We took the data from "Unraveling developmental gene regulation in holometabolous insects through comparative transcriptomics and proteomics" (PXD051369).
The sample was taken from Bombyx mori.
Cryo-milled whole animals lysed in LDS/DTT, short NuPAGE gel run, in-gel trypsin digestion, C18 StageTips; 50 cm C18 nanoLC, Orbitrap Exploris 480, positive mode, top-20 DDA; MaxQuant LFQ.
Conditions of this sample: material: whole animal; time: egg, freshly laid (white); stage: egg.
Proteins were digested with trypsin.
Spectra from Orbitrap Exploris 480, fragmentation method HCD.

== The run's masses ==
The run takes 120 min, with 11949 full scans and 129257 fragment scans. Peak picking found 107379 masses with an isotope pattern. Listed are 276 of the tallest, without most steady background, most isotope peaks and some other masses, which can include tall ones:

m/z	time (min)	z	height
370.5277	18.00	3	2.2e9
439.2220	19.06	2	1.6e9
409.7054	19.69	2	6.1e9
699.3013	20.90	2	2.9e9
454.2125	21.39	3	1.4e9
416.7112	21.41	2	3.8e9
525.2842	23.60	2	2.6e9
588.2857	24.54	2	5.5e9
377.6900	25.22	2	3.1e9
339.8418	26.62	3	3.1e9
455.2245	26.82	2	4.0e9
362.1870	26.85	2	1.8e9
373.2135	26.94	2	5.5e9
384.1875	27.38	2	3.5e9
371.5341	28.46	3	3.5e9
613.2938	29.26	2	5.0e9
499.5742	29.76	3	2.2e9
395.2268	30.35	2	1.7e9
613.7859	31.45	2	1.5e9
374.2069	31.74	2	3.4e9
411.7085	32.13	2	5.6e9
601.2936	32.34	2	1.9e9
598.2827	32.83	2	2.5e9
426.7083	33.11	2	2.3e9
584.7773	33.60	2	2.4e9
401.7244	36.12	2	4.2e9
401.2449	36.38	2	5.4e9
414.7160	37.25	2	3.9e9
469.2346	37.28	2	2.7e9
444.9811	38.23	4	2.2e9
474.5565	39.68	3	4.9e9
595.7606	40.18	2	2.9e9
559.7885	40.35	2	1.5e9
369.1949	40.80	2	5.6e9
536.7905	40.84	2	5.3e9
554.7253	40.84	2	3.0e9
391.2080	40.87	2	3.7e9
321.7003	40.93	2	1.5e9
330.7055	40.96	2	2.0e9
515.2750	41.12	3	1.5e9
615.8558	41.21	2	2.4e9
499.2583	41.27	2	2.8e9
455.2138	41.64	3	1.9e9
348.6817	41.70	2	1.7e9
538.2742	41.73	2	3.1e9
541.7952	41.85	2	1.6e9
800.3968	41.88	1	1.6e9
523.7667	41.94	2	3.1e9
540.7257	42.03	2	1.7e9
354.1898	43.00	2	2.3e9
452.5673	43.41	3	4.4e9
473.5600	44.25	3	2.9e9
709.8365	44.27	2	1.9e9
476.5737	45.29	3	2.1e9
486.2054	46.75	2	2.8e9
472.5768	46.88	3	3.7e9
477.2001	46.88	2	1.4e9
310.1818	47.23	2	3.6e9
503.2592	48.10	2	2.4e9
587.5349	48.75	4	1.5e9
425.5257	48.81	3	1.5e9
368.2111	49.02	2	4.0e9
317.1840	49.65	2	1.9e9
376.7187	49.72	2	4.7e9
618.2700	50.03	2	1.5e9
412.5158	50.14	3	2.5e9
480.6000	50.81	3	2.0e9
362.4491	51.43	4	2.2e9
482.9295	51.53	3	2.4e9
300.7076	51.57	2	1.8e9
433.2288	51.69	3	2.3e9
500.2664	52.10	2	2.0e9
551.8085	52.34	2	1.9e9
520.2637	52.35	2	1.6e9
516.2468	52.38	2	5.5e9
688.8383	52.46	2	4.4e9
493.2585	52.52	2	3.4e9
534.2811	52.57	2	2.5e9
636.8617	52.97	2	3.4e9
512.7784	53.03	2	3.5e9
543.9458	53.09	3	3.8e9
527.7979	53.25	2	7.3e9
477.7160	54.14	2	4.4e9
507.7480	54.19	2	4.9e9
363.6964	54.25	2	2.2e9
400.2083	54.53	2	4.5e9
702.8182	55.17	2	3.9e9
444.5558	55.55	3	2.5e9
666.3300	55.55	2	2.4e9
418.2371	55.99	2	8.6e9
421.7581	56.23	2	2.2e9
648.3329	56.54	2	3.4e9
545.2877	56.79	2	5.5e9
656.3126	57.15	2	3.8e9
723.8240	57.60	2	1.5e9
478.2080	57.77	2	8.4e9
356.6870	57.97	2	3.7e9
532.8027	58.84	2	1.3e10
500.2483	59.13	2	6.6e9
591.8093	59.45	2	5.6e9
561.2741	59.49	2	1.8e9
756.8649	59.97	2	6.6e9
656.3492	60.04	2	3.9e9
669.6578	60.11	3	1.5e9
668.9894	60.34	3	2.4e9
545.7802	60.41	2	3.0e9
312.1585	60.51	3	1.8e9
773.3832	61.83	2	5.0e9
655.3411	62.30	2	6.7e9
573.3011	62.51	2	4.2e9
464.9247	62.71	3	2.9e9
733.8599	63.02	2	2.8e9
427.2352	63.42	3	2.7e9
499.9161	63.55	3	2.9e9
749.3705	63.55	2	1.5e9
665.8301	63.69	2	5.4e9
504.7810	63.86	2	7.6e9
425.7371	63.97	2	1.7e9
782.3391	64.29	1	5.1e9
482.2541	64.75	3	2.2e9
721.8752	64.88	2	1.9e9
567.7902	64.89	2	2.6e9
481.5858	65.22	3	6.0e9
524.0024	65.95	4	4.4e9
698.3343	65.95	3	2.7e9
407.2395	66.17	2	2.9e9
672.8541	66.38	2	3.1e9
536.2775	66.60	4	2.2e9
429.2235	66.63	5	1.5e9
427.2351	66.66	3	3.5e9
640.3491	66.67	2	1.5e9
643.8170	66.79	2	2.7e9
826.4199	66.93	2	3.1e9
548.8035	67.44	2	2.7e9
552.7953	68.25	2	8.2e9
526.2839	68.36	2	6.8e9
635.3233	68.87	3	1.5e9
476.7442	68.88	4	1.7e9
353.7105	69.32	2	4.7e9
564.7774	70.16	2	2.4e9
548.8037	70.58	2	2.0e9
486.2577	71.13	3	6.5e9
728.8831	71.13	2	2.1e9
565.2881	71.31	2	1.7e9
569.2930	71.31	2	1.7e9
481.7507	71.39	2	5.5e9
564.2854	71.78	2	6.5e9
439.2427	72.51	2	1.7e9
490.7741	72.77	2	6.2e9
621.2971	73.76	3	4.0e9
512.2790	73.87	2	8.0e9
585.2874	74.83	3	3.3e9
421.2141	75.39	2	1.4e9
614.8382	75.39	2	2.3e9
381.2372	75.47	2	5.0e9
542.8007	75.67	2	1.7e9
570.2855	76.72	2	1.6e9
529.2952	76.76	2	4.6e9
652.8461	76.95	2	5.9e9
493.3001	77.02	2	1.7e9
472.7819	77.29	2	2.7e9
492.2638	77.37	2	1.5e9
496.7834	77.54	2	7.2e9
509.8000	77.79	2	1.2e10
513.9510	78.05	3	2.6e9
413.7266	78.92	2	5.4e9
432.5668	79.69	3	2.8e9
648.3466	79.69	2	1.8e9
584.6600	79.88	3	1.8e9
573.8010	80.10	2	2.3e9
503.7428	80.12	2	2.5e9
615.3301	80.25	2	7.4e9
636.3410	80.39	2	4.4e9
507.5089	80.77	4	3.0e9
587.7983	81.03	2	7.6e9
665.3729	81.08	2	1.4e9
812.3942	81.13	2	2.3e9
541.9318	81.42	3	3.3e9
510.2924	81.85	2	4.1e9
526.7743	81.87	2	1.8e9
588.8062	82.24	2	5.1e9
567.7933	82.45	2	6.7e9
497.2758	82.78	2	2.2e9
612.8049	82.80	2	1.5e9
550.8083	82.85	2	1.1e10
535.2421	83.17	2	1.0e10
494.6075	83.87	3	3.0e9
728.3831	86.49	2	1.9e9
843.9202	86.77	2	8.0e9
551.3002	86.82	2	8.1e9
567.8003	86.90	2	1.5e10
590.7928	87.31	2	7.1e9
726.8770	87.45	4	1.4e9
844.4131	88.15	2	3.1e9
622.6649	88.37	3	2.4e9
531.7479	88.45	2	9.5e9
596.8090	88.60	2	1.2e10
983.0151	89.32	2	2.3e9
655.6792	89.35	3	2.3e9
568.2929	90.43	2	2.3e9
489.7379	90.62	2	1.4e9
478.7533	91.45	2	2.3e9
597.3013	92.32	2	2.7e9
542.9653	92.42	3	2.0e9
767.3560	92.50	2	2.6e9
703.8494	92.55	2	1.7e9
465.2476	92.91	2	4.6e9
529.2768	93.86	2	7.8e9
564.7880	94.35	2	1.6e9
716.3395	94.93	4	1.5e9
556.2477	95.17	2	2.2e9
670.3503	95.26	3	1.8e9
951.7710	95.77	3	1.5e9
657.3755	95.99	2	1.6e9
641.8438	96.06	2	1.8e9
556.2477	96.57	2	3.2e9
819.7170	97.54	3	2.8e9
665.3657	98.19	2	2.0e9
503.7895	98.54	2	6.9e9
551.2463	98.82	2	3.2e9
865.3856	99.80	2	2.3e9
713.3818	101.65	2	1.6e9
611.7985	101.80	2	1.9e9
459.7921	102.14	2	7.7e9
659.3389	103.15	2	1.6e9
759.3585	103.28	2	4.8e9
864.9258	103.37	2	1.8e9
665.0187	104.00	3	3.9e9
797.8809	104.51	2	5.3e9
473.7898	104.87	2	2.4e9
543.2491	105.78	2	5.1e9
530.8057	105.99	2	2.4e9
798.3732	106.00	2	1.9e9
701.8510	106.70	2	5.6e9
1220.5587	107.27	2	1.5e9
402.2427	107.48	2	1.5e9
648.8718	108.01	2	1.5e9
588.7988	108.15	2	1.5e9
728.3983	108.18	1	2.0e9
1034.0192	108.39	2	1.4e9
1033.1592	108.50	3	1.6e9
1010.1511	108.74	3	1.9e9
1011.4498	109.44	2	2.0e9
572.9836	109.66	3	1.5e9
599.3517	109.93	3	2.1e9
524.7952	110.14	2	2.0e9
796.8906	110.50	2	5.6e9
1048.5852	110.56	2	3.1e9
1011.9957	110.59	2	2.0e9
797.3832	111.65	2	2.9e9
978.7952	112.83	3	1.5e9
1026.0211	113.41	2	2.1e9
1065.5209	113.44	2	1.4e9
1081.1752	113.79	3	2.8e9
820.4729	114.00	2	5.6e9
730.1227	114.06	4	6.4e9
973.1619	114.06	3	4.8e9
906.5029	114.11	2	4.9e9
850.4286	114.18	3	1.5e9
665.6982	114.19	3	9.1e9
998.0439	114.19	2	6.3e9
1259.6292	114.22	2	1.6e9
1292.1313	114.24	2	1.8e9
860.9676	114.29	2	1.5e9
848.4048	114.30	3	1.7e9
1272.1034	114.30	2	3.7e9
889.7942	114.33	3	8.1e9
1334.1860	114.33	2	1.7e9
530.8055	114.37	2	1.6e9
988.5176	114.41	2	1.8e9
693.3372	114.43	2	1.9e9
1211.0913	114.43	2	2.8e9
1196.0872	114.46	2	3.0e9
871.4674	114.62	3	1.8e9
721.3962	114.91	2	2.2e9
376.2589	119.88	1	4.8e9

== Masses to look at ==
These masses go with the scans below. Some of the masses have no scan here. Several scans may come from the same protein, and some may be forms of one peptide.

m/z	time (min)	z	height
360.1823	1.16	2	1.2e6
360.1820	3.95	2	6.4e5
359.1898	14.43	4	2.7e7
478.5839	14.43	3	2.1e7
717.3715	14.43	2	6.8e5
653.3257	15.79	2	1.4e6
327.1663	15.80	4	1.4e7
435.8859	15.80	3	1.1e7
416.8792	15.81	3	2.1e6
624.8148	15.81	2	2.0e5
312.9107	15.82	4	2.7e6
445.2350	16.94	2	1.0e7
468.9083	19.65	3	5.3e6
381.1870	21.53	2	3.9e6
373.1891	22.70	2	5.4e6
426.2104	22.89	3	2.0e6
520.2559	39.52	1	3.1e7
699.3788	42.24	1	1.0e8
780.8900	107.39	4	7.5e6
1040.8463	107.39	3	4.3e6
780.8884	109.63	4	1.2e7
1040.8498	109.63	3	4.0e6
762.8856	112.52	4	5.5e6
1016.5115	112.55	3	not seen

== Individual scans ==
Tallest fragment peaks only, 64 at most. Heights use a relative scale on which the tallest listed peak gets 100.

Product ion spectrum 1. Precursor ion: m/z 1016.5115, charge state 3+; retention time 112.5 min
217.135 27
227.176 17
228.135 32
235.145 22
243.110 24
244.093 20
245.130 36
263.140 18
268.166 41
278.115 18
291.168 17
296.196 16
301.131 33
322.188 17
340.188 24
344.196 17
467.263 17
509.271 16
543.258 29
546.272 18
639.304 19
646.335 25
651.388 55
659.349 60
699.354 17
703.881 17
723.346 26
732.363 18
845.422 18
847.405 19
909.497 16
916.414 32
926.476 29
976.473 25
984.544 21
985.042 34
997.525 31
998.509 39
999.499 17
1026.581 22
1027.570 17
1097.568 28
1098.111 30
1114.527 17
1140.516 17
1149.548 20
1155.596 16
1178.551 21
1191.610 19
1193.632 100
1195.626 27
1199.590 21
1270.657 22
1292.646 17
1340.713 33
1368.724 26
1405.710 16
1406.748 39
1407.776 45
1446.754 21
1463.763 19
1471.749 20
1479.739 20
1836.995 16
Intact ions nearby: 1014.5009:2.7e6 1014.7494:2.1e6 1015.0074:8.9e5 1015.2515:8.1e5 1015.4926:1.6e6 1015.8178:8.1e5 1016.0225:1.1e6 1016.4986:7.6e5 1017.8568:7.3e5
Peptide call: HYTKVYNQDQVSIMFPVASGMPFIFK
Confidence in the match: good
Peaks accounted for:
651.388: y(5)+
926.476: y(8)+
997.525: y(9)+
1193.632: y(11)+
1340.713: y(12)+
1471.749: y(13)+
301.131: b(2)+
1149.548: b(9)+
639.304: b(10)++
732.363: b(12)++
976.473: b(16)++
998.509: y(18)-H2O++
1446.754: y(25)-H2O++
723.346: b(12)-H2O++
845.422: b(14)-H2O++
268.166: PVA internal
344.196: FPV internal
543.258: PVASGM internal

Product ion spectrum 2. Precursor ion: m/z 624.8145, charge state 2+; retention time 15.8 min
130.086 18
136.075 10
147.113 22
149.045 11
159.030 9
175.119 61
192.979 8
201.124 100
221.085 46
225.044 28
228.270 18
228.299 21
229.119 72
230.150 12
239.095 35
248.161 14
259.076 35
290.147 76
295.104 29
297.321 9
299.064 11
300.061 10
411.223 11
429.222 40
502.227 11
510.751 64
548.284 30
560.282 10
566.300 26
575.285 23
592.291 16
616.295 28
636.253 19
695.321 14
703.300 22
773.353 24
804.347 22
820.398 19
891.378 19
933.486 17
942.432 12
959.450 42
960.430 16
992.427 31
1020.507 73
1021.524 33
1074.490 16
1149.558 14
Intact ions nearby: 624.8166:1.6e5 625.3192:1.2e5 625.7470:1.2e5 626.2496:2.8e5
Peptide call: VESGAEKHYTK
Confidence in the match: firm
Peaks accounted for:
147.113: y(1)+
248.161: y(2)+
411.223: y(3)+
548.284: y(4)+
933.486: y(8)+
1020.507: y(9)+
510.751: y(9)++
1149.558: y(10)+
575.285: y(10)++
229.119: b(2)+
130.086: y(1)-NH3+
230.150: y(2)-H2O+
820.398: b(8)-H2O+
201.124: a(2)+
616.295: prec-NH3++
136.075: imm. Y

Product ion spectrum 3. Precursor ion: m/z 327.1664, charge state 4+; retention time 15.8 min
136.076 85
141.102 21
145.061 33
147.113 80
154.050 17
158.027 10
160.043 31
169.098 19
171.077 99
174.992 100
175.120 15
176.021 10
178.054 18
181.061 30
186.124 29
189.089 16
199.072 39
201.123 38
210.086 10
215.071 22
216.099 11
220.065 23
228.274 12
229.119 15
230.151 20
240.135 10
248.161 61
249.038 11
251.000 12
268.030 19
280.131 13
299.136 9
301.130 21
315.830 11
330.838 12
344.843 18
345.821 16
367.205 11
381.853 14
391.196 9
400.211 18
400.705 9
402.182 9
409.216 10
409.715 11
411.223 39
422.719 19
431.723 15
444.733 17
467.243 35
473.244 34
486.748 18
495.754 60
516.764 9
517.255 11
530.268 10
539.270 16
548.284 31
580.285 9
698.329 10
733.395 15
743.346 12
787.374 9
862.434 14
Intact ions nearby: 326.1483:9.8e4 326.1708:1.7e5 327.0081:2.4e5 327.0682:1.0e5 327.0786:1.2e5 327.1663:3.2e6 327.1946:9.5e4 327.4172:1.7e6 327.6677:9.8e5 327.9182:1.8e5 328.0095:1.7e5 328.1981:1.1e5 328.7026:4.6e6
Against scan 2, the neutral mass is about 57.02 Da heavier. Recurring here: that scan's b(2)+, y(1)+, y(2)+, y(3)+ and y(4)+. Shifted by that mass, divided by the ion's charge: that scan's y(9)++ to 539.270.
Peptide call: VESGAEK[+57.0215]HYTK
Confidence in the match: good
Peaks accounted for:
147.113: y(1)+
248.161: y(2)+
411.223: y(3)+
548.284: y(4)+
733.395: y(5)+
367.205: y(5)++
862.434: y(6)+
431.723: y(6)++
467.243: y(7)++
495.754: y(8)++
330.838: y(8)+++
539.270: y(9)++
229.119: b(2)+
230.151: y(2)-H2O+
530.268: y(4)-H2O+
422.719: y(6)-H2O++
486.748: y(8)-H2O++
201.123: a(2)+
216.099: SGA internal
136.076: imm. Y

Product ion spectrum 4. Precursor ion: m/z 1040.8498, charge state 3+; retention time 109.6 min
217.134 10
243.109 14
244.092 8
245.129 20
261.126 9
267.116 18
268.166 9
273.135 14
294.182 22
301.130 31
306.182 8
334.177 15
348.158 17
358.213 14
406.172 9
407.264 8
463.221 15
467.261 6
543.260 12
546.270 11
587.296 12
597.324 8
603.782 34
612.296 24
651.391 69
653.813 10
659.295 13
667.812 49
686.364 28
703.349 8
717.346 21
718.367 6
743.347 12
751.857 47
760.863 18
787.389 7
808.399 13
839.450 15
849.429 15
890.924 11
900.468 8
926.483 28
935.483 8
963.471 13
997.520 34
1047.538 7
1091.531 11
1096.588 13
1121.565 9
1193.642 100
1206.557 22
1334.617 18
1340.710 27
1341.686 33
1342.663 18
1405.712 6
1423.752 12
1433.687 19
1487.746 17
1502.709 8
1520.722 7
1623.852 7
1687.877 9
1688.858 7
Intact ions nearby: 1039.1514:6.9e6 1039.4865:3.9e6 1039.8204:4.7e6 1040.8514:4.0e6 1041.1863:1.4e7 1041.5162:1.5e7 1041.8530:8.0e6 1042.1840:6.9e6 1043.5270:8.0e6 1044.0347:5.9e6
Compared with scan 1, the neutral mass is about 73.01 Da heavier. Shared peaks include scan 1's b(2)+, y(5)+, y(8)+, y(9)+, y(11)+ and y(12)+.
Peptide call: HYTK[+57.0215]VYNQDQVSIM[+15.9949]FPVASGMPFIFK
Confidence in the match: fair
Peaks accounted for:
294.182: y(2)+
407.264: y(3)+
651.391: y(5)+
839.450: y(7)+
926.483: y(8)+
997.520: y(9)+
1096.588: y(10)+
1193.642: y(11)+
597.324: y(11)++
1340.710: y(12)+
1487.746: y(13)+
1687.877: y(15)+
301.130: b(2)+
587.296: b(4)+
686.364: b(5)+
849.429: b(6)+
963.471: b(7)+
1091.531: b(8)+
546.270: b(8)++
1206.557: b(9)+
603.782: b(9)++
1334.617: b(10)+
667.812: b(10)++
1433.687: b(11)+
717.346: b(11)++
1520.722: b(12)+
760.863: b(12)++
890.924: b(14)++
1423.752: y(13)-CH4SO+
659.295: b(10)-NH3++
1502.709: b(12)-H2O+
751.857: b(12)-H2O++
808.399: b(13)-H2O++
273.135: a(2)+
935.483: a(7)+
217.134: FP-CO internal
243.109: NQ internal
244.092: QD internal
245.129: FP internal
261.126: IM[+15.9949] internal
268.166: PVA internal
348.158: SIM[+15.9949] internal
358.213: PFI internal
406.172: YNQ internal
543.260: PVASGM internal

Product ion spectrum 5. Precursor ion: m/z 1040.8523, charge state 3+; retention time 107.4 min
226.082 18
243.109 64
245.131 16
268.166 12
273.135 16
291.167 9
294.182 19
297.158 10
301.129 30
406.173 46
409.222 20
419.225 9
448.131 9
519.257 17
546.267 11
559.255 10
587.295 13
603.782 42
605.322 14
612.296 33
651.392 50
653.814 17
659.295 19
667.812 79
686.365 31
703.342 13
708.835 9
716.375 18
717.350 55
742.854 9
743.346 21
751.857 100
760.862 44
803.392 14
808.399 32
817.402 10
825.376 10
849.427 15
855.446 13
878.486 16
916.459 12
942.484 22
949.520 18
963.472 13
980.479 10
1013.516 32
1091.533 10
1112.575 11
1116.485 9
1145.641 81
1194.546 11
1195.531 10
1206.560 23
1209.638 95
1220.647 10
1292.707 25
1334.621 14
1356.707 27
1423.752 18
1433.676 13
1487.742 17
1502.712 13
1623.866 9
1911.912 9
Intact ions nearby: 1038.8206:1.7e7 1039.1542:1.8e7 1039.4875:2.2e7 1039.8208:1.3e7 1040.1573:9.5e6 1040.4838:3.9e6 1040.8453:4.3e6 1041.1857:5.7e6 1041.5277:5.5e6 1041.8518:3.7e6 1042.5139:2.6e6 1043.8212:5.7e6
Peptide call: HYTK[+57.0215]VYNQDQVSIMFPVASGM[+15.9949]PFIFK
Confidence in the match: fair
Peaks accounted for:
294.182: y(2)+
651.392: y(5)+
855.446: y(7)+
942.484: y(8)+
1013.516: y(9)+
1112.575: y(10)+
1209.638: y(11)+
605.322: y(11)++
1356.707: y(12)+
1487.742: y(13)+
301.129: b(2)+
587.295: b(4)+
686.365: b(5)+
849.427: b(6)+
963.472: b(7)+
1091.533: b(8)+
546.267: b(8)++
1206.560: b(9)+
603.782: b(9)++
1334.621: b(10)+
667.812: b(10)++
1433.676: b(11)+
717.350: b(11)++
760.862: b(12)++
817.402: b(13)++
1911.912: b(15)+
878.486: y(8)-CH4SO+
949.520: y(9)-CH4SO+
1145.641: y(11)-CH4SO+
1292.707: y(12)-CH4SO+
1423.752: y(13)-CH4SO+
1623.866: y(15)-CH4SO+
659.295: b(10)-NH3++
708.835: b(11)-NH3++
1502.712: b(12)-H2O+
751.857: b(12)-H2O++
808.399: b(13)-H2O++
273.135: a(2)+
243.109: NQ internal
245.131: IM internal
268.166: PVA internal
406.173: YNQ internal
559.255: PVASGM[+15.9949] internal

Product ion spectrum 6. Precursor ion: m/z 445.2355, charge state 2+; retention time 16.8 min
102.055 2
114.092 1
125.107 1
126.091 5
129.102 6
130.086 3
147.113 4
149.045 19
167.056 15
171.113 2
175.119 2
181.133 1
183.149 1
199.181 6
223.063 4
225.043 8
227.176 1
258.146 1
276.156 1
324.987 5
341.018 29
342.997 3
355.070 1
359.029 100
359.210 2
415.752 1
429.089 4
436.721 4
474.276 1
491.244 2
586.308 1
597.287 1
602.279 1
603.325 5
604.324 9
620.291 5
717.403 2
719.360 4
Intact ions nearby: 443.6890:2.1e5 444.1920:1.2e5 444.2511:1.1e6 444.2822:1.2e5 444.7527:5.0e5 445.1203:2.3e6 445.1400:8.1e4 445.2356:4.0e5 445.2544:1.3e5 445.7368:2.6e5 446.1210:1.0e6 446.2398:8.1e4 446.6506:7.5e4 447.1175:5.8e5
Peptide call: [+42.0106]-KVESGAEK
Confidence in the match: speculative
Peaks accounted for:
147.113: y(1)+
276.156: y(2)+
491.244: y(5)+
620.291: y(6)+
719.360: y(7)+
171.113: b(1)+
129.102: y(1)-H2O+
130.086: y(1)-NH3+
258.146: y(2)-H2O+
602.279: y(6)-H2O+
597.287: b(6)-NH3+
436.721: prec-NH3++
102.055: imm. E

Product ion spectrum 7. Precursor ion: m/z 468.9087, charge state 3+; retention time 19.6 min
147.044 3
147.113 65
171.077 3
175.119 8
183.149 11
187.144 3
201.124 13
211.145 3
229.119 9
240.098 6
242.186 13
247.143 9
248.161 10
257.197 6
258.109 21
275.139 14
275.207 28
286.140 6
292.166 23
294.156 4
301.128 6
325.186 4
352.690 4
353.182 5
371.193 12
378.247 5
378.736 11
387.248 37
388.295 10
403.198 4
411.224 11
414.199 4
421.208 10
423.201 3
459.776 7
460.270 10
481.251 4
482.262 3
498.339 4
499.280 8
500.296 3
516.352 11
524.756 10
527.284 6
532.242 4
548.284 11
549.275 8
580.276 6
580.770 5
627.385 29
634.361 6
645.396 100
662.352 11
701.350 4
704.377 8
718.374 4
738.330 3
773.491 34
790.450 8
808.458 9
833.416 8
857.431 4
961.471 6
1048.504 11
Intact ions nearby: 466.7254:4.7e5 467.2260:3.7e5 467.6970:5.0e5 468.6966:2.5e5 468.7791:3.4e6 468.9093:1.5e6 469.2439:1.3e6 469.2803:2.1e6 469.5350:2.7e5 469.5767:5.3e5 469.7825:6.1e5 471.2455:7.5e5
Compared with scan 3, the neutral mass is about 99.07 Da heavier. Recurring here: that scan's y(1)+, y(2)+, y(3)+ and y(4)+.
Peptide call: KVESGAEK[+27.9949]HYTK
Confidence in the match: good
Peaks accounted for:
147.113: y(1)+
248.161: y(2)+
411.224: y(3)+
548.284: y(4)+
704.377: y(5)+
352.690: y(5)++
833.416: y(6)+
961.471: y(8)+
1048.504: y(9)+
524.756: y(9)++
701.350: b(7)+
857.431: b(8)+
580.276: y(10)-H2O++
580.770: y(10)-NH3++
211.145: b(2)-NH3+
240.098: GAE-H2O internal
258.109: GAE internal
414.199: GAEK[+27.9949] internal
423.201: EK[+27.9949]H internal

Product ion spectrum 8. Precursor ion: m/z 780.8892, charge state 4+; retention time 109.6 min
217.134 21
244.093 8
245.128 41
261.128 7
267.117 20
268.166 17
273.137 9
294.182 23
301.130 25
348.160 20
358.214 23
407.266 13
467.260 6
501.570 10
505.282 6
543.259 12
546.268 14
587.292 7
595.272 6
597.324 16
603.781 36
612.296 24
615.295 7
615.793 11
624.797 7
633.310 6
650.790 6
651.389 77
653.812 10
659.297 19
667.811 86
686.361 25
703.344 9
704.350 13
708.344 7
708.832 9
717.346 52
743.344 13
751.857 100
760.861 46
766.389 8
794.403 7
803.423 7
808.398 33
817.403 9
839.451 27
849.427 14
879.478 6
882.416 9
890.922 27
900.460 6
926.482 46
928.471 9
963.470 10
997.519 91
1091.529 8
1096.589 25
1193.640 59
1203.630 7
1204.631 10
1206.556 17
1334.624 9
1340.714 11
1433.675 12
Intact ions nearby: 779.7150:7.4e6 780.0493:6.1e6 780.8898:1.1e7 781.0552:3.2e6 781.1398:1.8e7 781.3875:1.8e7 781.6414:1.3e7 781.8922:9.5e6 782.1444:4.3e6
Compared with scan 1, the neutral mass is about 73.02 Da heavier. Recurring here: that scan's b(2)+, y(5)+, y(8)+, y(9)+, y(11)+ and y(12)+.
Peptide call: HYTK[+57.0215]VYNQDQVSIM[+15.9949]FPVASGMPFIFK
Confidence in the match: fair
Peaks accounted for:
294.182: y(2)+
407.266: y(3)+
651.389: y(5)+
839.451: y(7)+
926.482: y(8)+
997.519: y(9)+
1096.589: y(10)+
1193.640: y(11)+
597.324: y(11)++
1340.714: y(12)+
301.130: b(2)+
587.292: b(4)+
686.361: b(5)+
849.427: b(6)+
963.470: b(7)+
1091.529: b(8)+
546.268: b(8)++
1206.556: b(9)+
603.781: b(9)++
1334.624: b(10)+
667.811: b(10)++
1433.675: b(11)+
717.346: b(11)++
760.861: b(12)++
817.403: b(13)++
890.922: b(14)++
595.272: b(9)-NH3++
659.297: b(10)-NH3++
708.344: b(11)-H2O++
708.832: b(11)-NH3++
751.857: b(12)-H2O++
808.398: b(13)-H2O++
882.416: b(14)-NH3++
273.137: a(2)+
217.134: FP-CO internal
244.093: QD internal
245.128: FP internal
261.128: IM[+15.9949] internal
268.166: PVA internal
348.160: SIM[+15.9949] internal
358.214: PFI internal
505.282: PFIF internal
543.259: PVASGM internal

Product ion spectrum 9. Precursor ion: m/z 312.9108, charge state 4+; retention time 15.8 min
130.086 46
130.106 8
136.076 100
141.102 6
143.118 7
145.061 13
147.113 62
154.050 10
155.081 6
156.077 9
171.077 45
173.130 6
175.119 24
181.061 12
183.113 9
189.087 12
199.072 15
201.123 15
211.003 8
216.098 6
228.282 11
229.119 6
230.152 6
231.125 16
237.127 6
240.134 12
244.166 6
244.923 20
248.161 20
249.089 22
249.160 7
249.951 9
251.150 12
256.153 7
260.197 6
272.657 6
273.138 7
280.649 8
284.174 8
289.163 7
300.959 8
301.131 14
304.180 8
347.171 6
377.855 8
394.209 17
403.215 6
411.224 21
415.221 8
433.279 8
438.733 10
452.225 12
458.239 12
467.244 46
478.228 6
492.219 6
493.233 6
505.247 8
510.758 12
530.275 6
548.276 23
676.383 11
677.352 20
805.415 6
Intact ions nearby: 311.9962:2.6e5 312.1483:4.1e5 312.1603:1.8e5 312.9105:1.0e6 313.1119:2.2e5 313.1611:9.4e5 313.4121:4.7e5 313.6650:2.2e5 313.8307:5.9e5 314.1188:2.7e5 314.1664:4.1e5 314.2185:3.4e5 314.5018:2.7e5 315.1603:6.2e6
Same neutral mass as scan 2, in a different charge state and at about the same time. Shared peaks include that scan's b(2)+, y(1)+, y(2)+, y(3)+ and y(9)++.
Peptide call: VESGAEKHYTK
Confidence in the match: firm
Peaks accounted for:
147.113: y(1)+
248.161: y(2)+
411.224: y(3)+
676.383: y(5)+
805.415: y(6)+
403.215: y(6)++
438.733: y(7)++
467.244: y(8)++
510.758: y(9)++
229.119: b(2)+
130.086: y(1)-NH3+
230.152: y(2)-H2O+
530.275: y(4)-H2O+
394.209: y(6)-H2O++
458.239: y(8)-H2O++
201.123: a(2)+
145.061: SG internal
216.098: SGA internal
273.138: HY-CO internal
301.131: HY internal
136.076: imm. Y

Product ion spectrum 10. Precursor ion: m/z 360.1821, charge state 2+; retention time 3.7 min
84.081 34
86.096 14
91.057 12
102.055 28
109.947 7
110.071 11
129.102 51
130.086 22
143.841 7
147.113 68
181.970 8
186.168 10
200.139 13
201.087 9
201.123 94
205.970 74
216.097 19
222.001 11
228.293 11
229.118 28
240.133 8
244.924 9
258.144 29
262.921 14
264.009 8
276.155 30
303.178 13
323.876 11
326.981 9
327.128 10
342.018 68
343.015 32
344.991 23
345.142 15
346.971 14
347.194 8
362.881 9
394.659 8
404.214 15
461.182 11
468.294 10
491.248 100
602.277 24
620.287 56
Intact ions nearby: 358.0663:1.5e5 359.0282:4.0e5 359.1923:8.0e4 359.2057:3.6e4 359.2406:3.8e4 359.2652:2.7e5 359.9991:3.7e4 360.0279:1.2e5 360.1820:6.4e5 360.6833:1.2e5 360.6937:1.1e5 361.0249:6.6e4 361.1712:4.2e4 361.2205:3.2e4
Compared with scan 9, this peptide measures about 529.26 Da lighter. Shared peaks include that scan's b(2)+ and y(1)+. Moved by the same mass: scan 9's y(6)+ to 276.155 (y(2)+ here).
Peptide call: VESGAEK
Confidence in the match: firm
Peaks accounted for:
147.113: y(1)+
276.155: y(2)+
347.194: y(3)+
404.214: y(4)+
491.248: y(5)+
620.287: y(6)+
229.118: b(2)+
129.102: y(1)-H2O+
130.086: y(1)-NH3+
258.144: y(2)-H2O+
602.277: y(6)-H2O+
201.123: a(2)+
201.087: AE internal
216.097: SGA internal
345.142: ESGA internal
84.081: imm. K-NH3
102.055: imm. E

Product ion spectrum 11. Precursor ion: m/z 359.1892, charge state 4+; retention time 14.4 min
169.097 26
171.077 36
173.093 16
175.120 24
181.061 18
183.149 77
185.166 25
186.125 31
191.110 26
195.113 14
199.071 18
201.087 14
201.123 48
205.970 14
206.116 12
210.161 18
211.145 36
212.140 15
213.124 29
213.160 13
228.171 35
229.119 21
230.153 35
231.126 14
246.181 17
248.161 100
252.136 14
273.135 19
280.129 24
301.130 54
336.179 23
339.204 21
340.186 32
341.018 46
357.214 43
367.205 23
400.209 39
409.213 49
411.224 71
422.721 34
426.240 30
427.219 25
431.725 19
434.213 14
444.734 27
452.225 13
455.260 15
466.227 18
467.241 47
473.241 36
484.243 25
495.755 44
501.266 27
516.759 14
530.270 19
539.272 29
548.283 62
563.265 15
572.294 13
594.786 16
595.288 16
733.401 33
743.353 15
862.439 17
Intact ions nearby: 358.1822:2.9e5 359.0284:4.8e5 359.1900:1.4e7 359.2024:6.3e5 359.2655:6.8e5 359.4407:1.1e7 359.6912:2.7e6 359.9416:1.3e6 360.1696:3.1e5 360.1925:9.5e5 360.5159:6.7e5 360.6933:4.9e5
Relative to scan 7, the neutral mass is about 29.02 Da heavier. Recurring here: scan 7's y(2)+, y(3)+ and y(4)+. Shifted by that mass, divided by the ion's charge: that scan's y(5)+ to 733.401, y(5)++ to 367.205, y(6)+ to 862.439, y(9)++ to 539.272.
Peptide call: KVESGAEK[+57.0215]HYTK
Confidence in the match: good
Peaks accounted for:
248.161: y(2)+
411.224: y(3)+
206.116: y(3)++
548.283: y(4)+
733.401: y(5)+
367.205: y(5)++
862.439: y(6)+
431.725: y(6)++
467.241: y(7)++
495.755: y(8)++
539.272: y(9)++
228.171: b(2)+
357.214: b(3)+
501.266: b(5)+
230.153: y(2)-H2O+
530.270: y(4)-H2O+
422.721: y(6)-H2O++
594.786: y(10)-H2O++
210.161: b(2)-H2O+
211.145: b(2)-NH3+
339.204: b(3)-H2O+
340.186: b(3)-NH3+
426.240: b(4)-H2O+
427.219: b(4)-NH3+
484.243: b(5)-NH3+
173.093: AE-CO internal
201.087: AE internal
201.123: VE-CO internal
229.119: VE internal
273.135: HY-CO internal
301.130: HY internal
434.213: EK[+57.0215]H-H2O internal
452.225: EK[+57.0215]H internal
595.288: y(10)-H2O++ isotope

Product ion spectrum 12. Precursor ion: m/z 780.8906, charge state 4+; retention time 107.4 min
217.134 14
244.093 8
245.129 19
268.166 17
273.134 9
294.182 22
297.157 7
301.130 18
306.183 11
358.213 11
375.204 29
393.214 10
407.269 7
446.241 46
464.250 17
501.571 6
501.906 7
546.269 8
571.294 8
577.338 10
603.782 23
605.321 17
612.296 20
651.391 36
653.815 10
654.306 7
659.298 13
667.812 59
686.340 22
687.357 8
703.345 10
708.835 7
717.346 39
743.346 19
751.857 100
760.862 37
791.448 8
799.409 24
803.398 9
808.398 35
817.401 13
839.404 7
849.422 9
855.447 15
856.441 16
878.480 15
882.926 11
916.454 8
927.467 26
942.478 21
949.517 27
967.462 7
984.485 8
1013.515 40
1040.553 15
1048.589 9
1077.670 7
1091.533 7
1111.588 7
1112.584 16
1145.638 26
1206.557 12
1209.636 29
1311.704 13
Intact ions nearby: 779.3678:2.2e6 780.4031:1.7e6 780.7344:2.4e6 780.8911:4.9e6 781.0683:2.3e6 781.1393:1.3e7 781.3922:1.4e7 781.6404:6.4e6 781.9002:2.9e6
Peptide call: HYTK[+57.0215]VYNQDQVSIMFPVASGM[+15.9949]PFIFK
Confidence in the match: fair
Peaks accounted for:
294.182: y(2)+
407.269: y(3)+
651.391: y(5)+
855.447: y(7)+
942.478: y(8)+
1013.515: y(9)+
1112.584: y(10)+
1209.636: y(11)+
605.321: y(11)++
301.130: b(2)+
849.422: b(6)+
1091.533: b(8)+
546.269: b(8)++
1206.557: b(9)+
603.782: b(9)++
667.812: b(10)++
717.346: b(11)++
760.862: b(12)++
817.401: b(13)++
882.926: b(14)++
703.345: b(17)+++
791.448: y(7)-CH4SO+
878.480: y(8)-CH4SO+
949.517: y(9)-CH4SO+
1048.589: y(10)-CH4SO+
1145.638: y(11)-CH4SO+
659.298: b(10)-NH3++
708.835: b(11)-NH3++
751.857: b(12)-H2O++
808.398: b(13)-H2O++
273.134: a(2)+
217.134: FP-CO internal
244.093: QD internal
245.129: FP internal
268.166: PVA internal
358.213: PFI internal

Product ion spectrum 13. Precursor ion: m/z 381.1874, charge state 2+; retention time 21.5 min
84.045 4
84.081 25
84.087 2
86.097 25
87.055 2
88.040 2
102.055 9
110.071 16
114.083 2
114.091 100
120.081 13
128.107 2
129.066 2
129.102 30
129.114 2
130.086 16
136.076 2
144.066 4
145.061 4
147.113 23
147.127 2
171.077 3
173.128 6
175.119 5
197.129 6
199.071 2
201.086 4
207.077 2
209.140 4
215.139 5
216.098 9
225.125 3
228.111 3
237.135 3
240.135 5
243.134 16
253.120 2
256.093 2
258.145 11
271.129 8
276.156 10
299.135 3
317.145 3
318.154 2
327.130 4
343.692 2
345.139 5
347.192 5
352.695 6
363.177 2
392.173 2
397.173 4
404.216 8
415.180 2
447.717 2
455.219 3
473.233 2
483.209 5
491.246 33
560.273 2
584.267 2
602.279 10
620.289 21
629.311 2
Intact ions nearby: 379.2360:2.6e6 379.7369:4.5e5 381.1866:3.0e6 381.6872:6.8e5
Against scan 10, this peptide measures about 42.01 Da heavier. The peaks in common include that scan's y(1)+, y(2)+, y(3)+, y(4)+, y(5)+ and y(6)+. Shifted by that mass: that scan's b(2)+ to 271.129.
Peptide call: [+42.0106]-VESGAEK
Confidence in the match: good
Peaks accounted for:
147.113: y(1)+
276.156: y(2)+
347.192: y(3)+
404.216: y(4)+
491.246: y(5)+
620.289: y(6)+
271.129: b(2)+
415.180: b(4)+
129.102: y(1)-H2O+
130.086: y(1)-NH3+
258.145: y(2)-H2O+
473.233: y(5)-H2O+
602.279: y(6)-H2O+
253.120: b(2)-H2O+
397.173: b(4)-H2O+
114.091: a(1)+
243.134: a(2)+
129.066: GA internal
145.061: SG internal
201.086: AE internal
216.098: SGA internal
345.139: ESGA internal
84.045: imm. E-H2O
84.081: imm. K-NH3
102.055: imm. E

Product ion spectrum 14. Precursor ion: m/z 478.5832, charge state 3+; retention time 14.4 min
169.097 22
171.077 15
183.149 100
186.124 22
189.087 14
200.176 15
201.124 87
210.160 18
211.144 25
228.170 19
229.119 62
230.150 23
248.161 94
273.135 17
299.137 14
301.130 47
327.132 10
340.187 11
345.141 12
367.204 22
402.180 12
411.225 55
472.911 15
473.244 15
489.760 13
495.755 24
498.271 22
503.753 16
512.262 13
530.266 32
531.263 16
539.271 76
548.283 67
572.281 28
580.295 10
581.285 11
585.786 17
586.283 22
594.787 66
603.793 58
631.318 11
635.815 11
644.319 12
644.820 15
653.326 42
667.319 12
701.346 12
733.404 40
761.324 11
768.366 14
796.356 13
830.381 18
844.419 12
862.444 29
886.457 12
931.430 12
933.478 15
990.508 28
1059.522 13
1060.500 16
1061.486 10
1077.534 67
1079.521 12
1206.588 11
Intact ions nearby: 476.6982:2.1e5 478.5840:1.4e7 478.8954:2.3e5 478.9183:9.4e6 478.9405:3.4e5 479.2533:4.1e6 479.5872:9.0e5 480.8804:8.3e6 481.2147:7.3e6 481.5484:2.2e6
The same neutral mass as scan 11, in a different charge state and at about the same time. Recurring here: that scan's y(2)+, y(3)+, y(4)+, y(5)+, y(5)++, y(6)+, y(8)++ and y(9)++.
Peptide call: KVESGAEK[+57.0215]HYTK
Confidence in the match: good
Peaks accounted for:
248.161: y(2)+
411.225: y(3)+
548.283: y(4)+
733.404: y(5)+
367.204: y(5)++
862.444: y(6)+
933.478: y(7)+
990.508: y(8)+
495.755: y(8)++
1077.534: y(9)+
539.271: y(9)++
1206.588: y(10)+
603.793: y(10)++
653.326: y(11)++
228.170: b(2)+
701.346: b(7)+
886.457: b(8)+
512.262: b(9)++
644.319: b(11)++
230.150: y(2)-H2O+
531.263: y(4)-NH3+
1059.522: y(9)-H2O+
1060.500: y(9)-NH3+
594.787: y(10)-H2O++
644.820: y(11)-NH3++
210.160: b(2)-H2O+
211.144: b(2)-NH3+
340.187: b(3)-NH3+
503.753: b(9)-NH3++
635.815: b(11)-NH3++
200.176: a(2)+
472.911: prec-NH3+++
201.124: VE-CO internal
229.119: VE internal
273.135: HY-CO internal
301.130: HY internal
345.141: ESGA internal
402.180: HYT internal
473.244: prec-NH3+++ isotope

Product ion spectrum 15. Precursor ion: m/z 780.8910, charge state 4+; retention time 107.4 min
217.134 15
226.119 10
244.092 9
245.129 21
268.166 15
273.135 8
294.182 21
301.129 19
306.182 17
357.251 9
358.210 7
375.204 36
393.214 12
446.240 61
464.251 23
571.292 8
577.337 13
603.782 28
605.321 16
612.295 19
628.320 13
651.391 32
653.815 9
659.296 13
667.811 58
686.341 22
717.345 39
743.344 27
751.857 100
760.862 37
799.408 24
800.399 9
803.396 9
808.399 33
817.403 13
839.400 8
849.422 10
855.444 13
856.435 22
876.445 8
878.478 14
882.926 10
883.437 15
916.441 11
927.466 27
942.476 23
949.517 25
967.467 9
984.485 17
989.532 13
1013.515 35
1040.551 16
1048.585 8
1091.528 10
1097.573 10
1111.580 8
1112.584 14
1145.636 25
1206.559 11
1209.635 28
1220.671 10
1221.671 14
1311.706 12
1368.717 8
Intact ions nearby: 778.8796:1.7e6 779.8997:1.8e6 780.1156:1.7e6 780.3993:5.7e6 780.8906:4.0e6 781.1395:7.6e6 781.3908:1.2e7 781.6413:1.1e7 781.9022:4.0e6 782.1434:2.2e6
Peptide call: HYTK[+57.0215]VYNQDQVSIMFPVASGM[+15.9949]PFIFK
Confidence in the match: fair
Peaks accounted for:
294.182: y(2)+
651.391: y(5)+
855.444: y(7)+
942.476: y(8)+
1013.515: y(9)+
1112.584: y(10)+
1209.635: y(11)+
605.321: y(11)++
301.129: b(2)+
849.422: b(6)+
1091.528: b(8)+
1206.559: b(9)+
603.782: b(9)++
667.811: b(10)++
717.345: b(11)++
760.862: b(12)++
817.403: b(13)++
882.926: b(14)++
878.478: y(8)-CH4SO+
949.517: y(9)-CH4SO+
1048.585: y(10)-CH4SO+
1145.636: y(11)-CH4SO+
659.296: b(10)-NH3++
751.857: b(12)-H2O++
808.399: b(13)-H2O++
273.135: a(2)+
217.134: FP-CO internal
244.092: QD internal
245.129: FP internal
268.166: PVA internal
358.210: PFI internal

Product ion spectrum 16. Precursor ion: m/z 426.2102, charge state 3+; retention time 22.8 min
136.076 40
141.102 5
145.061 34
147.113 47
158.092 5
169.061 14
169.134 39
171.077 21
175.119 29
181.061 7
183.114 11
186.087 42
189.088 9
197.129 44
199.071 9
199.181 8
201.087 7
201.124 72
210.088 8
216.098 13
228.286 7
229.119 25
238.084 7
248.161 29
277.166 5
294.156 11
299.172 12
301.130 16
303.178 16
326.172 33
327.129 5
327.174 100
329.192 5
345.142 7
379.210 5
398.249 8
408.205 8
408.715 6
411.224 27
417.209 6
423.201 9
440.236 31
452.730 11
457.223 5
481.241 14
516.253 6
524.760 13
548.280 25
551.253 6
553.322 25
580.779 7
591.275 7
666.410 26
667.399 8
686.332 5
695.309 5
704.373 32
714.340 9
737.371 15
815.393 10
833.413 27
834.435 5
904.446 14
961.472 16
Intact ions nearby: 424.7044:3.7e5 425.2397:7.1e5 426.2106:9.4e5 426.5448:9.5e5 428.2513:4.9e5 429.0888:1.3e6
Compared with scan 2, the neutral mass is about 27.99 Da heavier. Recurring here: that scan's b(2)+, y(1)+, y(2)+, y(3)+ and y(4)+. Moved by the same mass, divided by the ion's charge: that scan's y(8)+ to 961.472, y(9)++ to 524.760.
Peptide call: VESGAEK[+27.9949]HYTK
Confidence in the match: good
Peaks accounted for:
147.113: y(1)+
248.161: y(2)+
411.224: y(3)+
548.280: y(4)+
704.373: y(5)+
833.413: y(6)+
417.209: y(6)++
904.446: y(7)+
452.730: y(7)++
961.472: y(8)+
481.241: y(8)++
524.760: y(9)++
229.119: b(2)+
408.205: y(6)-H2O++
201.124: a(2)+
216.098: SGA internal
345.142: ESGA internal
423.201: EK[+27.9949]H internal
457.223: K[+27.9949]HY internal
136.076: imm. Y

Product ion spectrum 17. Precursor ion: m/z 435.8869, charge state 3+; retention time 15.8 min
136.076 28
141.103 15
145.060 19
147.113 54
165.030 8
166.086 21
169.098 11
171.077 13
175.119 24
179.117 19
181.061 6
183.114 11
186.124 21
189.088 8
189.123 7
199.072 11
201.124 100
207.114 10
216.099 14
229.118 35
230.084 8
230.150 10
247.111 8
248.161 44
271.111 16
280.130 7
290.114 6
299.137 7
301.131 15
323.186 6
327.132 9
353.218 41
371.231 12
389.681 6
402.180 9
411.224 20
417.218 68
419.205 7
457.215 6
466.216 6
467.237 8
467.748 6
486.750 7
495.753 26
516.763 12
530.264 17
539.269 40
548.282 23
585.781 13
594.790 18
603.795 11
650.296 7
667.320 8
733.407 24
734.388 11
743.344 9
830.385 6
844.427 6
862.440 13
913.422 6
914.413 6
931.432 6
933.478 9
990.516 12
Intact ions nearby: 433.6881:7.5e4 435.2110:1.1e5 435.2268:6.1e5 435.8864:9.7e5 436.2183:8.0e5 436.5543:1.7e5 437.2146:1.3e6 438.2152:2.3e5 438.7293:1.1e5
The same neutral mass as scan 3, at another charge and at about the same time. Recurring here: scan 3's y(1)+, y(2)+, y(3)+, y(4)+, y(5)+, y(6)+, y(8)++ and y(9)++.
Peptide call: VESGAEK[+57.0215]HYTK
Confidence in the match: good
Peaks accounted for:
147.113: y(1)+
248.161: y(2)+
411.224: y(3)+
548.282: y(4)+
733.407: y(5)+
862.440: y(6)+
933.478: y(7)+
495.753: y(8)++
539.269: y(9)++
603.795: y(10)++
229.118: b(2)+
230.150: y(2)-H2O+
844.427: y(6)-H2O+
486.750: y(8)-H2O++
594.790: y(10)-H2O++
201.124: a(2)+
145.060: SG internal
216.099: SGA internal
301.131: HY internal
402.180: HYT internal
136.076: imm. Y

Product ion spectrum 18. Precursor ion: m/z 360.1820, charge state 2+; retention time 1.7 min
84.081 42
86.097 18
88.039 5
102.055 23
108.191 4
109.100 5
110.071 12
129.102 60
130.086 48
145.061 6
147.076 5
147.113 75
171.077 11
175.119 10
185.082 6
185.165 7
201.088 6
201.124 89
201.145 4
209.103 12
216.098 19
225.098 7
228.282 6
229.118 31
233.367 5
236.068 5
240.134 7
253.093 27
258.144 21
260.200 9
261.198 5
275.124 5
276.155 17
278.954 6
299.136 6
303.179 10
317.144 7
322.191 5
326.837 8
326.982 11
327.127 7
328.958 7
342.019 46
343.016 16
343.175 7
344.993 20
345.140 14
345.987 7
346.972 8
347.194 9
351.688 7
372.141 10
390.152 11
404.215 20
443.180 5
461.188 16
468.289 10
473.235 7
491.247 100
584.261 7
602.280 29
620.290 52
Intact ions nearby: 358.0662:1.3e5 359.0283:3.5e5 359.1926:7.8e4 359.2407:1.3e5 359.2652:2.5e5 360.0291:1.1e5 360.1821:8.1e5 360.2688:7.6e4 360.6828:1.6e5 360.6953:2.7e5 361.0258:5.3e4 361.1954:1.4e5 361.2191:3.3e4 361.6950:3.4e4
The same precursor as scan 10, but 2 min earlier. Recurring here: scan 10's b(2)+, y(1)+, y(2)+, y(3)+, y(4)+, y(5)+ and y(6)+.
Peptide call: VESGAEK
Confidence in the match: firm
Peaks accounted for:
147.113: y(1)+
276.155: y(2)+
347.194: y(3)+
404.215: y(4)+
491.247: y(5)+
620.290: y(6)+
229.118: b(2)+
129.102: y(1)-H2O+
130.086: y(1)-NH3+
258.144: y(2)-H2O+
473.235: y(5)-H2O+
602.280: y(6)-H2O+
201.124: a(2)+
145.061: SG internal
201.088: AE internal
216.098: SGA internal
345.140: ESGA internal
84.081: imm. K-NH3
102.055: imm. E

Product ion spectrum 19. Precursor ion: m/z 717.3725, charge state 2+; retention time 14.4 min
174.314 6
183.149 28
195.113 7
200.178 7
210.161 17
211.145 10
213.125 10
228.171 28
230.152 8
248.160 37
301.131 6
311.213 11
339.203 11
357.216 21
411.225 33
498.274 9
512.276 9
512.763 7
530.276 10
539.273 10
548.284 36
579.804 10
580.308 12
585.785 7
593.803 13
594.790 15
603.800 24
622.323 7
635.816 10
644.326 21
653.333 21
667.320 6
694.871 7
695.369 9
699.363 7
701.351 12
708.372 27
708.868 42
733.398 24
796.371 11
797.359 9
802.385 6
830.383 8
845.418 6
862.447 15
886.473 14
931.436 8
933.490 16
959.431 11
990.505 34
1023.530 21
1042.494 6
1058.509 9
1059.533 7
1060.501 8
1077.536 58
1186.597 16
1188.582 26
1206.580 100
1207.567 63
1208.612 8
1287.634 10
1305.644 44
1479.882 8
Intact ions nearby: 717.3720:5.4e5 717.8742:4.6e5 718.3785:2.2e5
Same neutral mass as scan 14, at another charge and at about the same time. The peaks in common include scan 14's y(6)+, y(7)+, y(8)+, y(9)+, y(9)++, y(10)+, y(10)++ and y(11)++.
Peptide call: KVESGAEK[+57.0215]HYTK
Confidence in the match: good
Peaks accounted for:
248.160: y(2)+
411.225: y(3)+
548.284: y(4)+
733.398: y(5)+
862.447: y(6)+
933.490: y(7)+
990.505: y(8)+
1077.536: y(9)+
539.273: y(9)++
1206.580: y(10)+
603.800: y(10)++
1305.644: y(11)+
653.333: y(11)++
228.171: b(2)+
357.216: b(3)+
701.351: b(7)+
886.473: b(8)+
1023.530: b(9)+
512.276: b(9)++
1186.597: b(10)+
593.803: b(10)++
1287.634: b(11)+
644.326: b(11)++
230.152: y(2)-H2O+
530.276: y(4)-H2O+
845.418: y(6)-NH3+
1059.533: y(9)-H2O+
1060.501: y(9)-NH3+
1188.582: y(10)-H2O+
594.790: y(10)-H2O++
210.161: b(2)-H2O+
211.145: b(2)-NH3+
339.203: b(3)-H2O+
635.816: b(11)-NH3++
200.178: a(2)+
708.372: prec-H2O++
708.868: prec-NH3++
301.131: HY internal

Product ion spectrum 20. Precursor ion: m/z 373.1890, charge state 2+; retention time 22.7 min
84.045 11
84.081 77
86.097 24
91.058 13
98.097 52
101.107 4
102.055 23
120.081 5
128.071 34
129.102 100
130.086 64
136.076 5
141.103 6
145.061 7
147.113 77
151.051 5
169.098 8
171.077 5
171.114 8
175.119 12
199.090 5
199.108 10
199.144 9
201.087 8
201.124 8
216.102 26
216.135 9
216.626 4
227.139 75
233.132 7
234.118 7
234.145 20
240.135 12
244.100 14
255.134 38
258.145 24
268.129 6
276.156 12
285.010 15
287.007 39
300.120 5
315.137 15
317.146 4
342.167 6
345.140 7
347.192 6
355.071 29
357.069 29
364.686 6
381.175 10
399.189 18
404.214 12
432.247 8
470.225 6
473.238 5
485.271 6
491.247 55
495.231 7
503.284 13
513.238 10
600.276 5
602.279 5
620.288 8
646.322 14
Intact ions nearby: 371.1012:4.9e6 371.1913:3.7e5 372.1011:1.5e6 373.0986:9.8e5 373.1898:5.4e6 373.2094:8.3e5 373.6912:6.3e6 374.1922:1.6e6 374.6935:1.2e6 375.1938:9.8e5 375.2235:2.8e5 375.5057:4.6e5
Against scan 10, the neutral mass is about 26.01 Da heavier. The peaks in common include scan 10's y(1)+, y(2)+, y(3)+, y(4)+, y(5)+ and y(6)+. Moved by the same mass: scan 10's b(2)+ to 255.134.
Peptide call: [+26.0157]-VESGAEK
Confidence in the match: good
Peaks accounted for:
147.113: y(1)+
276.156: y(2)+
347.192: y(3)+
404.214: y(4)+
491.247: y(5)+
620.288: y(6)+
255.134: b(2)+
342.167: b(3)+
399.189: b(4)+
470.225: b(5)+
129.102: y(1)-H2O+
130.086: y(1)-NH3+
258.145: y(2)-H2O+
473.238: y(5)-H2O+
602.279: y(6)-H2O+
381.175: b(4)-H2O+
98.097: a(1)+
227.139: a(2)+
145.061: SG internal
201.087: AE internal
345.140: ESGA internal
84.045: imm. E-H2O
84.081: imm. K-NH3
101.107: imm. K
102.055: imm. E

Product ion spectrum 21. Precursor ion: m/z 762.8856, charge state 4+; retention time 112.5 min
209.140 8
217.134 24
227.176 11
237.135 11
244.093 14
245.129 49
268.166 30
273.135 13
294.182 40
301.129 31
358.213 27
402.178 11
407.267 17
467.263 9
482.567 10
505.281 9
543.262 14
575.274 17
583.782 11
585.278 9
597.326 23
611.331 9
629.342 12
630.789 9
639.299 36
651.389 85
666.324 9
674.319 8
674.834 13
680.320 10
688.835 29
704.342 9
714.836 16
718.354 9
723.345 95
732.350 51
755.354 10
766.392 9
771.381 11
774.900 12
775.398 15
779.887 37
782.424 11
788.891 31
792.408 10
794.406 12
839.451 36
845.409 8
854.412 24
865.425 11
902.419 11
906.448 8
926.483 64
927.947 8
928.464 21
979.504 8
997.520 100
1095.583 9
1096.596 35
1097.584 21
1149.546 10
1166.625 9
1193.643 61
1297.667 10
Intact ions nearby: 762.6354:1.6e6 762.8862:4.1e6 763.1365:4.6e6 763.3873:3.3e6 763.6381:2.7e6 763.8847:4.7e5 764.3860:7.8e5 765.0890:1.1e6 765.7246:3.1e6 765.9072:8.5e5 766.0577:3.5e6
Peptide call: HYTKVYNQDQVSIMFPVASGMPFIFK at M+1
Confidence in the match: firm
Peaks accounted for:
294.182: y(2)+
407.267: y(3)+
651.389: y(5)+
782.424: y(6)+
839.451: y(7)+
926.483: y(8)+
997.520: y(9)+
1096.596: y(10)+
1193.643: y(11)+
597.326: y(11)++
301.129: b(2)+
402.178: b(3)+
629.342: b(5)+
792.408: b(6)+
906.448: b(7)+
575.274: b(9)++
639.299: b(10)++
688.835: b(11)++
732.350: b(12)++
788.891: b(13)++
854.412: b(14)++
927.947: b(15)++
979.504: y(9)-H2O+
611.331: b(5)-H2O+
630.789: b(10)-NH3++
680.320: b(11)-NH3++
723.345: b(12)-H2O++
779.887: b(13)-H2O++
845.409: b(14)-H2O++
273.135: a(2)+
217.134: FP-CO internal
244.093: QD internal
245.129: FP internal
268.166: PVA internal
358.213: PFI internal
505.281: KVYN internal
543.262: PVASGM internal

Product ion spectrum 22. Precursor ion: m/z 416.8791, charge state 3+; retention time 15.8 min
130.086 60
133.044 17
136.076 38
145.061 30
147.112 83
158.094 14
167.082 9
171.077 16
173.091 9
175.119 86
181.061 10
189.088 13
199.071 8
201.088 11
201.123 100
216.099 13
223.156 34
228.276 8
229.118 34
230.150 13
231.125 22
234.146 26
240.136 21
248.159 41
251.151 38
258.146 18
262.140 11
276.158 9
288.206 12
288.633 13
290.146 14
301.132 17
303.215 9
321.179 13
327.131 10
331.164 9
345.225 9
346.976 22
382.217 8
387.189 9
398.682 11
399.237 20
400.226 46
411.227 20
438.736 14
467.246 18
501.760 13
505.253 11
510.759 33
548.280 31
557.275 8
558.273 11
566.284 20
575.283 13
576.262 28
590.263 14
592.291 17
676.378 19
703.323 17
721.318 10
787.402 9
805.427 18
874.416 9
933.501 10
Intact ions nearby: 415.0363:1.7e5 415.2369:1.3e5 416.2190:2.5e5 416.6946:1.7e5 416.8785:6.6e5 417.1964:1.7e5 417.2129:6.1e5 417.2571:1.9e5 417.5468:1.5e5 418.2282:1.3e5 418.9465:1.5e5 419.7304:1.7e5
Same neutral mass as scan 2, at another charge and at about the same time. Shared peaks include that scan's b(2)+, y(1)+, y(2)+, y(3)+, y(4)+, y(9)++ and y(10)++.
Peptide call: VESGAEKHYTK
Confidence in the match: firm
Peaks accounted for:
147.112: y(1)+
248.159: y(2)+
411.227: y(3)+
548.280: y(4)+
676.378: y(5)+
805.427: y(6)+
438.736: y(7)++
467.246: y(8)++
510.759: y(9)++
575.283: y(10)++
229.118: b(2)+
130.086: y(1)-NH3+
230.150: y(2)-H2O+
787.402: y(6)-H2O+
501.760: y(9)-H2O++
566.284: y(10)-H2O++
201.123: a(2)+
145.061: SG internal
173.091: AE-CO internal
201.088: AE internal
216.099: SGA internal
240.136: EK-H2O internal
258.146: EK internal
301.132: HY internal
136.076: imm. Y

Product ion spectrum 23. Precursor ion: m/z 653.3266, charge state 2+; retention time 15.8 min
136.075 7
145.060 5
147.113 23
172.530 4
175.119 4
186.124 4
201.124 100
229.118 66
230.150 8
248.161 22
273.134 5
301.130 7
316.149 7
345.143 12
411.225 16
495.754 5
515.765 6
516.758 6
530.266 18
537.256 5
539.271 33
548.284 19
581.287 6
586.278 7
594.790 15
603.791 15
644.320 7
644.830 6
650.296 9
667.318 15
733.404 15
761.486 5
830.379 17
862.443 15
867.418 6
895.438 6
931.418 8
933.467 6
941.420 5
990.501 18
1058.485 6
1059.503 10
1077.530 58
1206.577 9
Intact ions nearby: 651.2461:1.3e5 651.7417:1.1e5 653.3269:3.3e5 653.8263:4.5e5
Same neutral mass as scan 17, in a different charge state and at about the same time. Recurring here: that scan's y(2)+, y(3)+, y(4)+, y(5)+, y(6)+, y(8)++, y(9)++ and y(10)++.
Peptide call: VESGAEK[+57.0215]HYTK
Confidence in the match: fair
Peaks accounted for:
147.113: y(1)+
248.161: y(2)+
411.225: y(3)+
548.284: y(4)+
733.404: y(5)+
862.443: y(6)+
990.501: y(8)+
495.754: y(8)++
1077.530: y(9)+
539.271: y(9)++
1206.577: y(10)+
603.791: y(10)++
229.118: b(2)+
316.149: b(3)+
1058.485: b(9)+
230.150: y(2)-H2O+
594.790: y(10)-H2O++
201.124: a(2)+
644.320: prec-H2O++
145.060: SG internal
273.134: HY-CO internal
301.130: HY internal
345.143: ESGA internal
136.075: imm. Y

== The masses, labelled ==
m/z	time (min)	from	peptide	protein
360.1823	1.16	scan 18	VESGAEK	VG
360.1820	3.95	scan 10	VESGAEK	VG
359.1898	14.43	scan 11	KVESGAEK[+57.0215]HYTK	VG
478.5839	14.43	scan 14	KVESGAEK[+57.0215]HYTK	VG
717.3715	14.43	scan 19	KVESGAEK[+57.0215]HYTK	VG
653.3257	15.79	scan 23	VESGAEK[+57.0215]HYTK (uncertain)	VG, if the peptide is right
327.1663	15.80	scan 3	VESGAEK[+57.0215]HYTK	VG
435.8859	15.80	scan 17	VESGAEK[+57.0215]HYTK	VG
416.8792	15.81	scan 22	VESGAEKHYTK	VG
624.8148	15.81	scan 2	VESGAEKHYTK	VG
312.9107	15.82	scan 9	VESGAEKHYTK	VG
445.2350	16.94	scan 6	[+42.0106]-KVESGAEK (only a guess)	VG, if the peptide is right
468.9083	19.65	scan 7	KVESGAEK[+27.9949]HYTK	VG
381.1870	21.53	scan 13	[+42.0106]-VESGAEK	VG
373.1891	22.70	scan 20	[+26.0157]-VESGAEK	VG
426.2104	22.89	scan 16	VESGAEK[+27.9949]HYTK	VG
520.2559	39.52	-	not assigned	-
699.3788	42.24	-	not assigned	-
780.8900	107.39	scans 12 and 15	HYTK[+57.0215]VYNQDQVSIMFPVASGM[+15.9949]PFIFK (uncertain)	VG, if the peptide is right
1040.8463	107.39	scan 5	HYTK[+57.0215]VYNQDQVSIMFPVASGM[+15.9949]PFIFK (uncertain)	VG, if the peptide is right
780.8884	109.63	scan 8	HYTK[+57.0215]VYNQDQVSIM[+15.9949]FPVASGMPFIFK (uncertain)	VG, if the peptide is right
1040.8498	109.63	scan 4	HYTK[+57.0215]VYNQDQVSIM[+15.9949]FPVASGMPFIFK (uncertain)	VG, if the peptide is right
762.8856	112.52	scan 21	HYTKVYNQDQVSIMFPVASGMPFIFK at M+1	VG
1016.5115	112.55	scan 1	HYTKVYNQDQVSIMFPVASGMPFIFK	VG

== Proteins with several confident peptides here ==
- Scans 1, 2, 3, 7, 9, 10, 11, 13, 14, 16, 17, 18, 19, 20, 21 and 22: 4 peptides of Vitellogenin (VG, Q27309). These scans cover residues 913-946 of its 1782 residues. Scans 4, 5, 6, 8, 12, 15 and 23 may belong here too.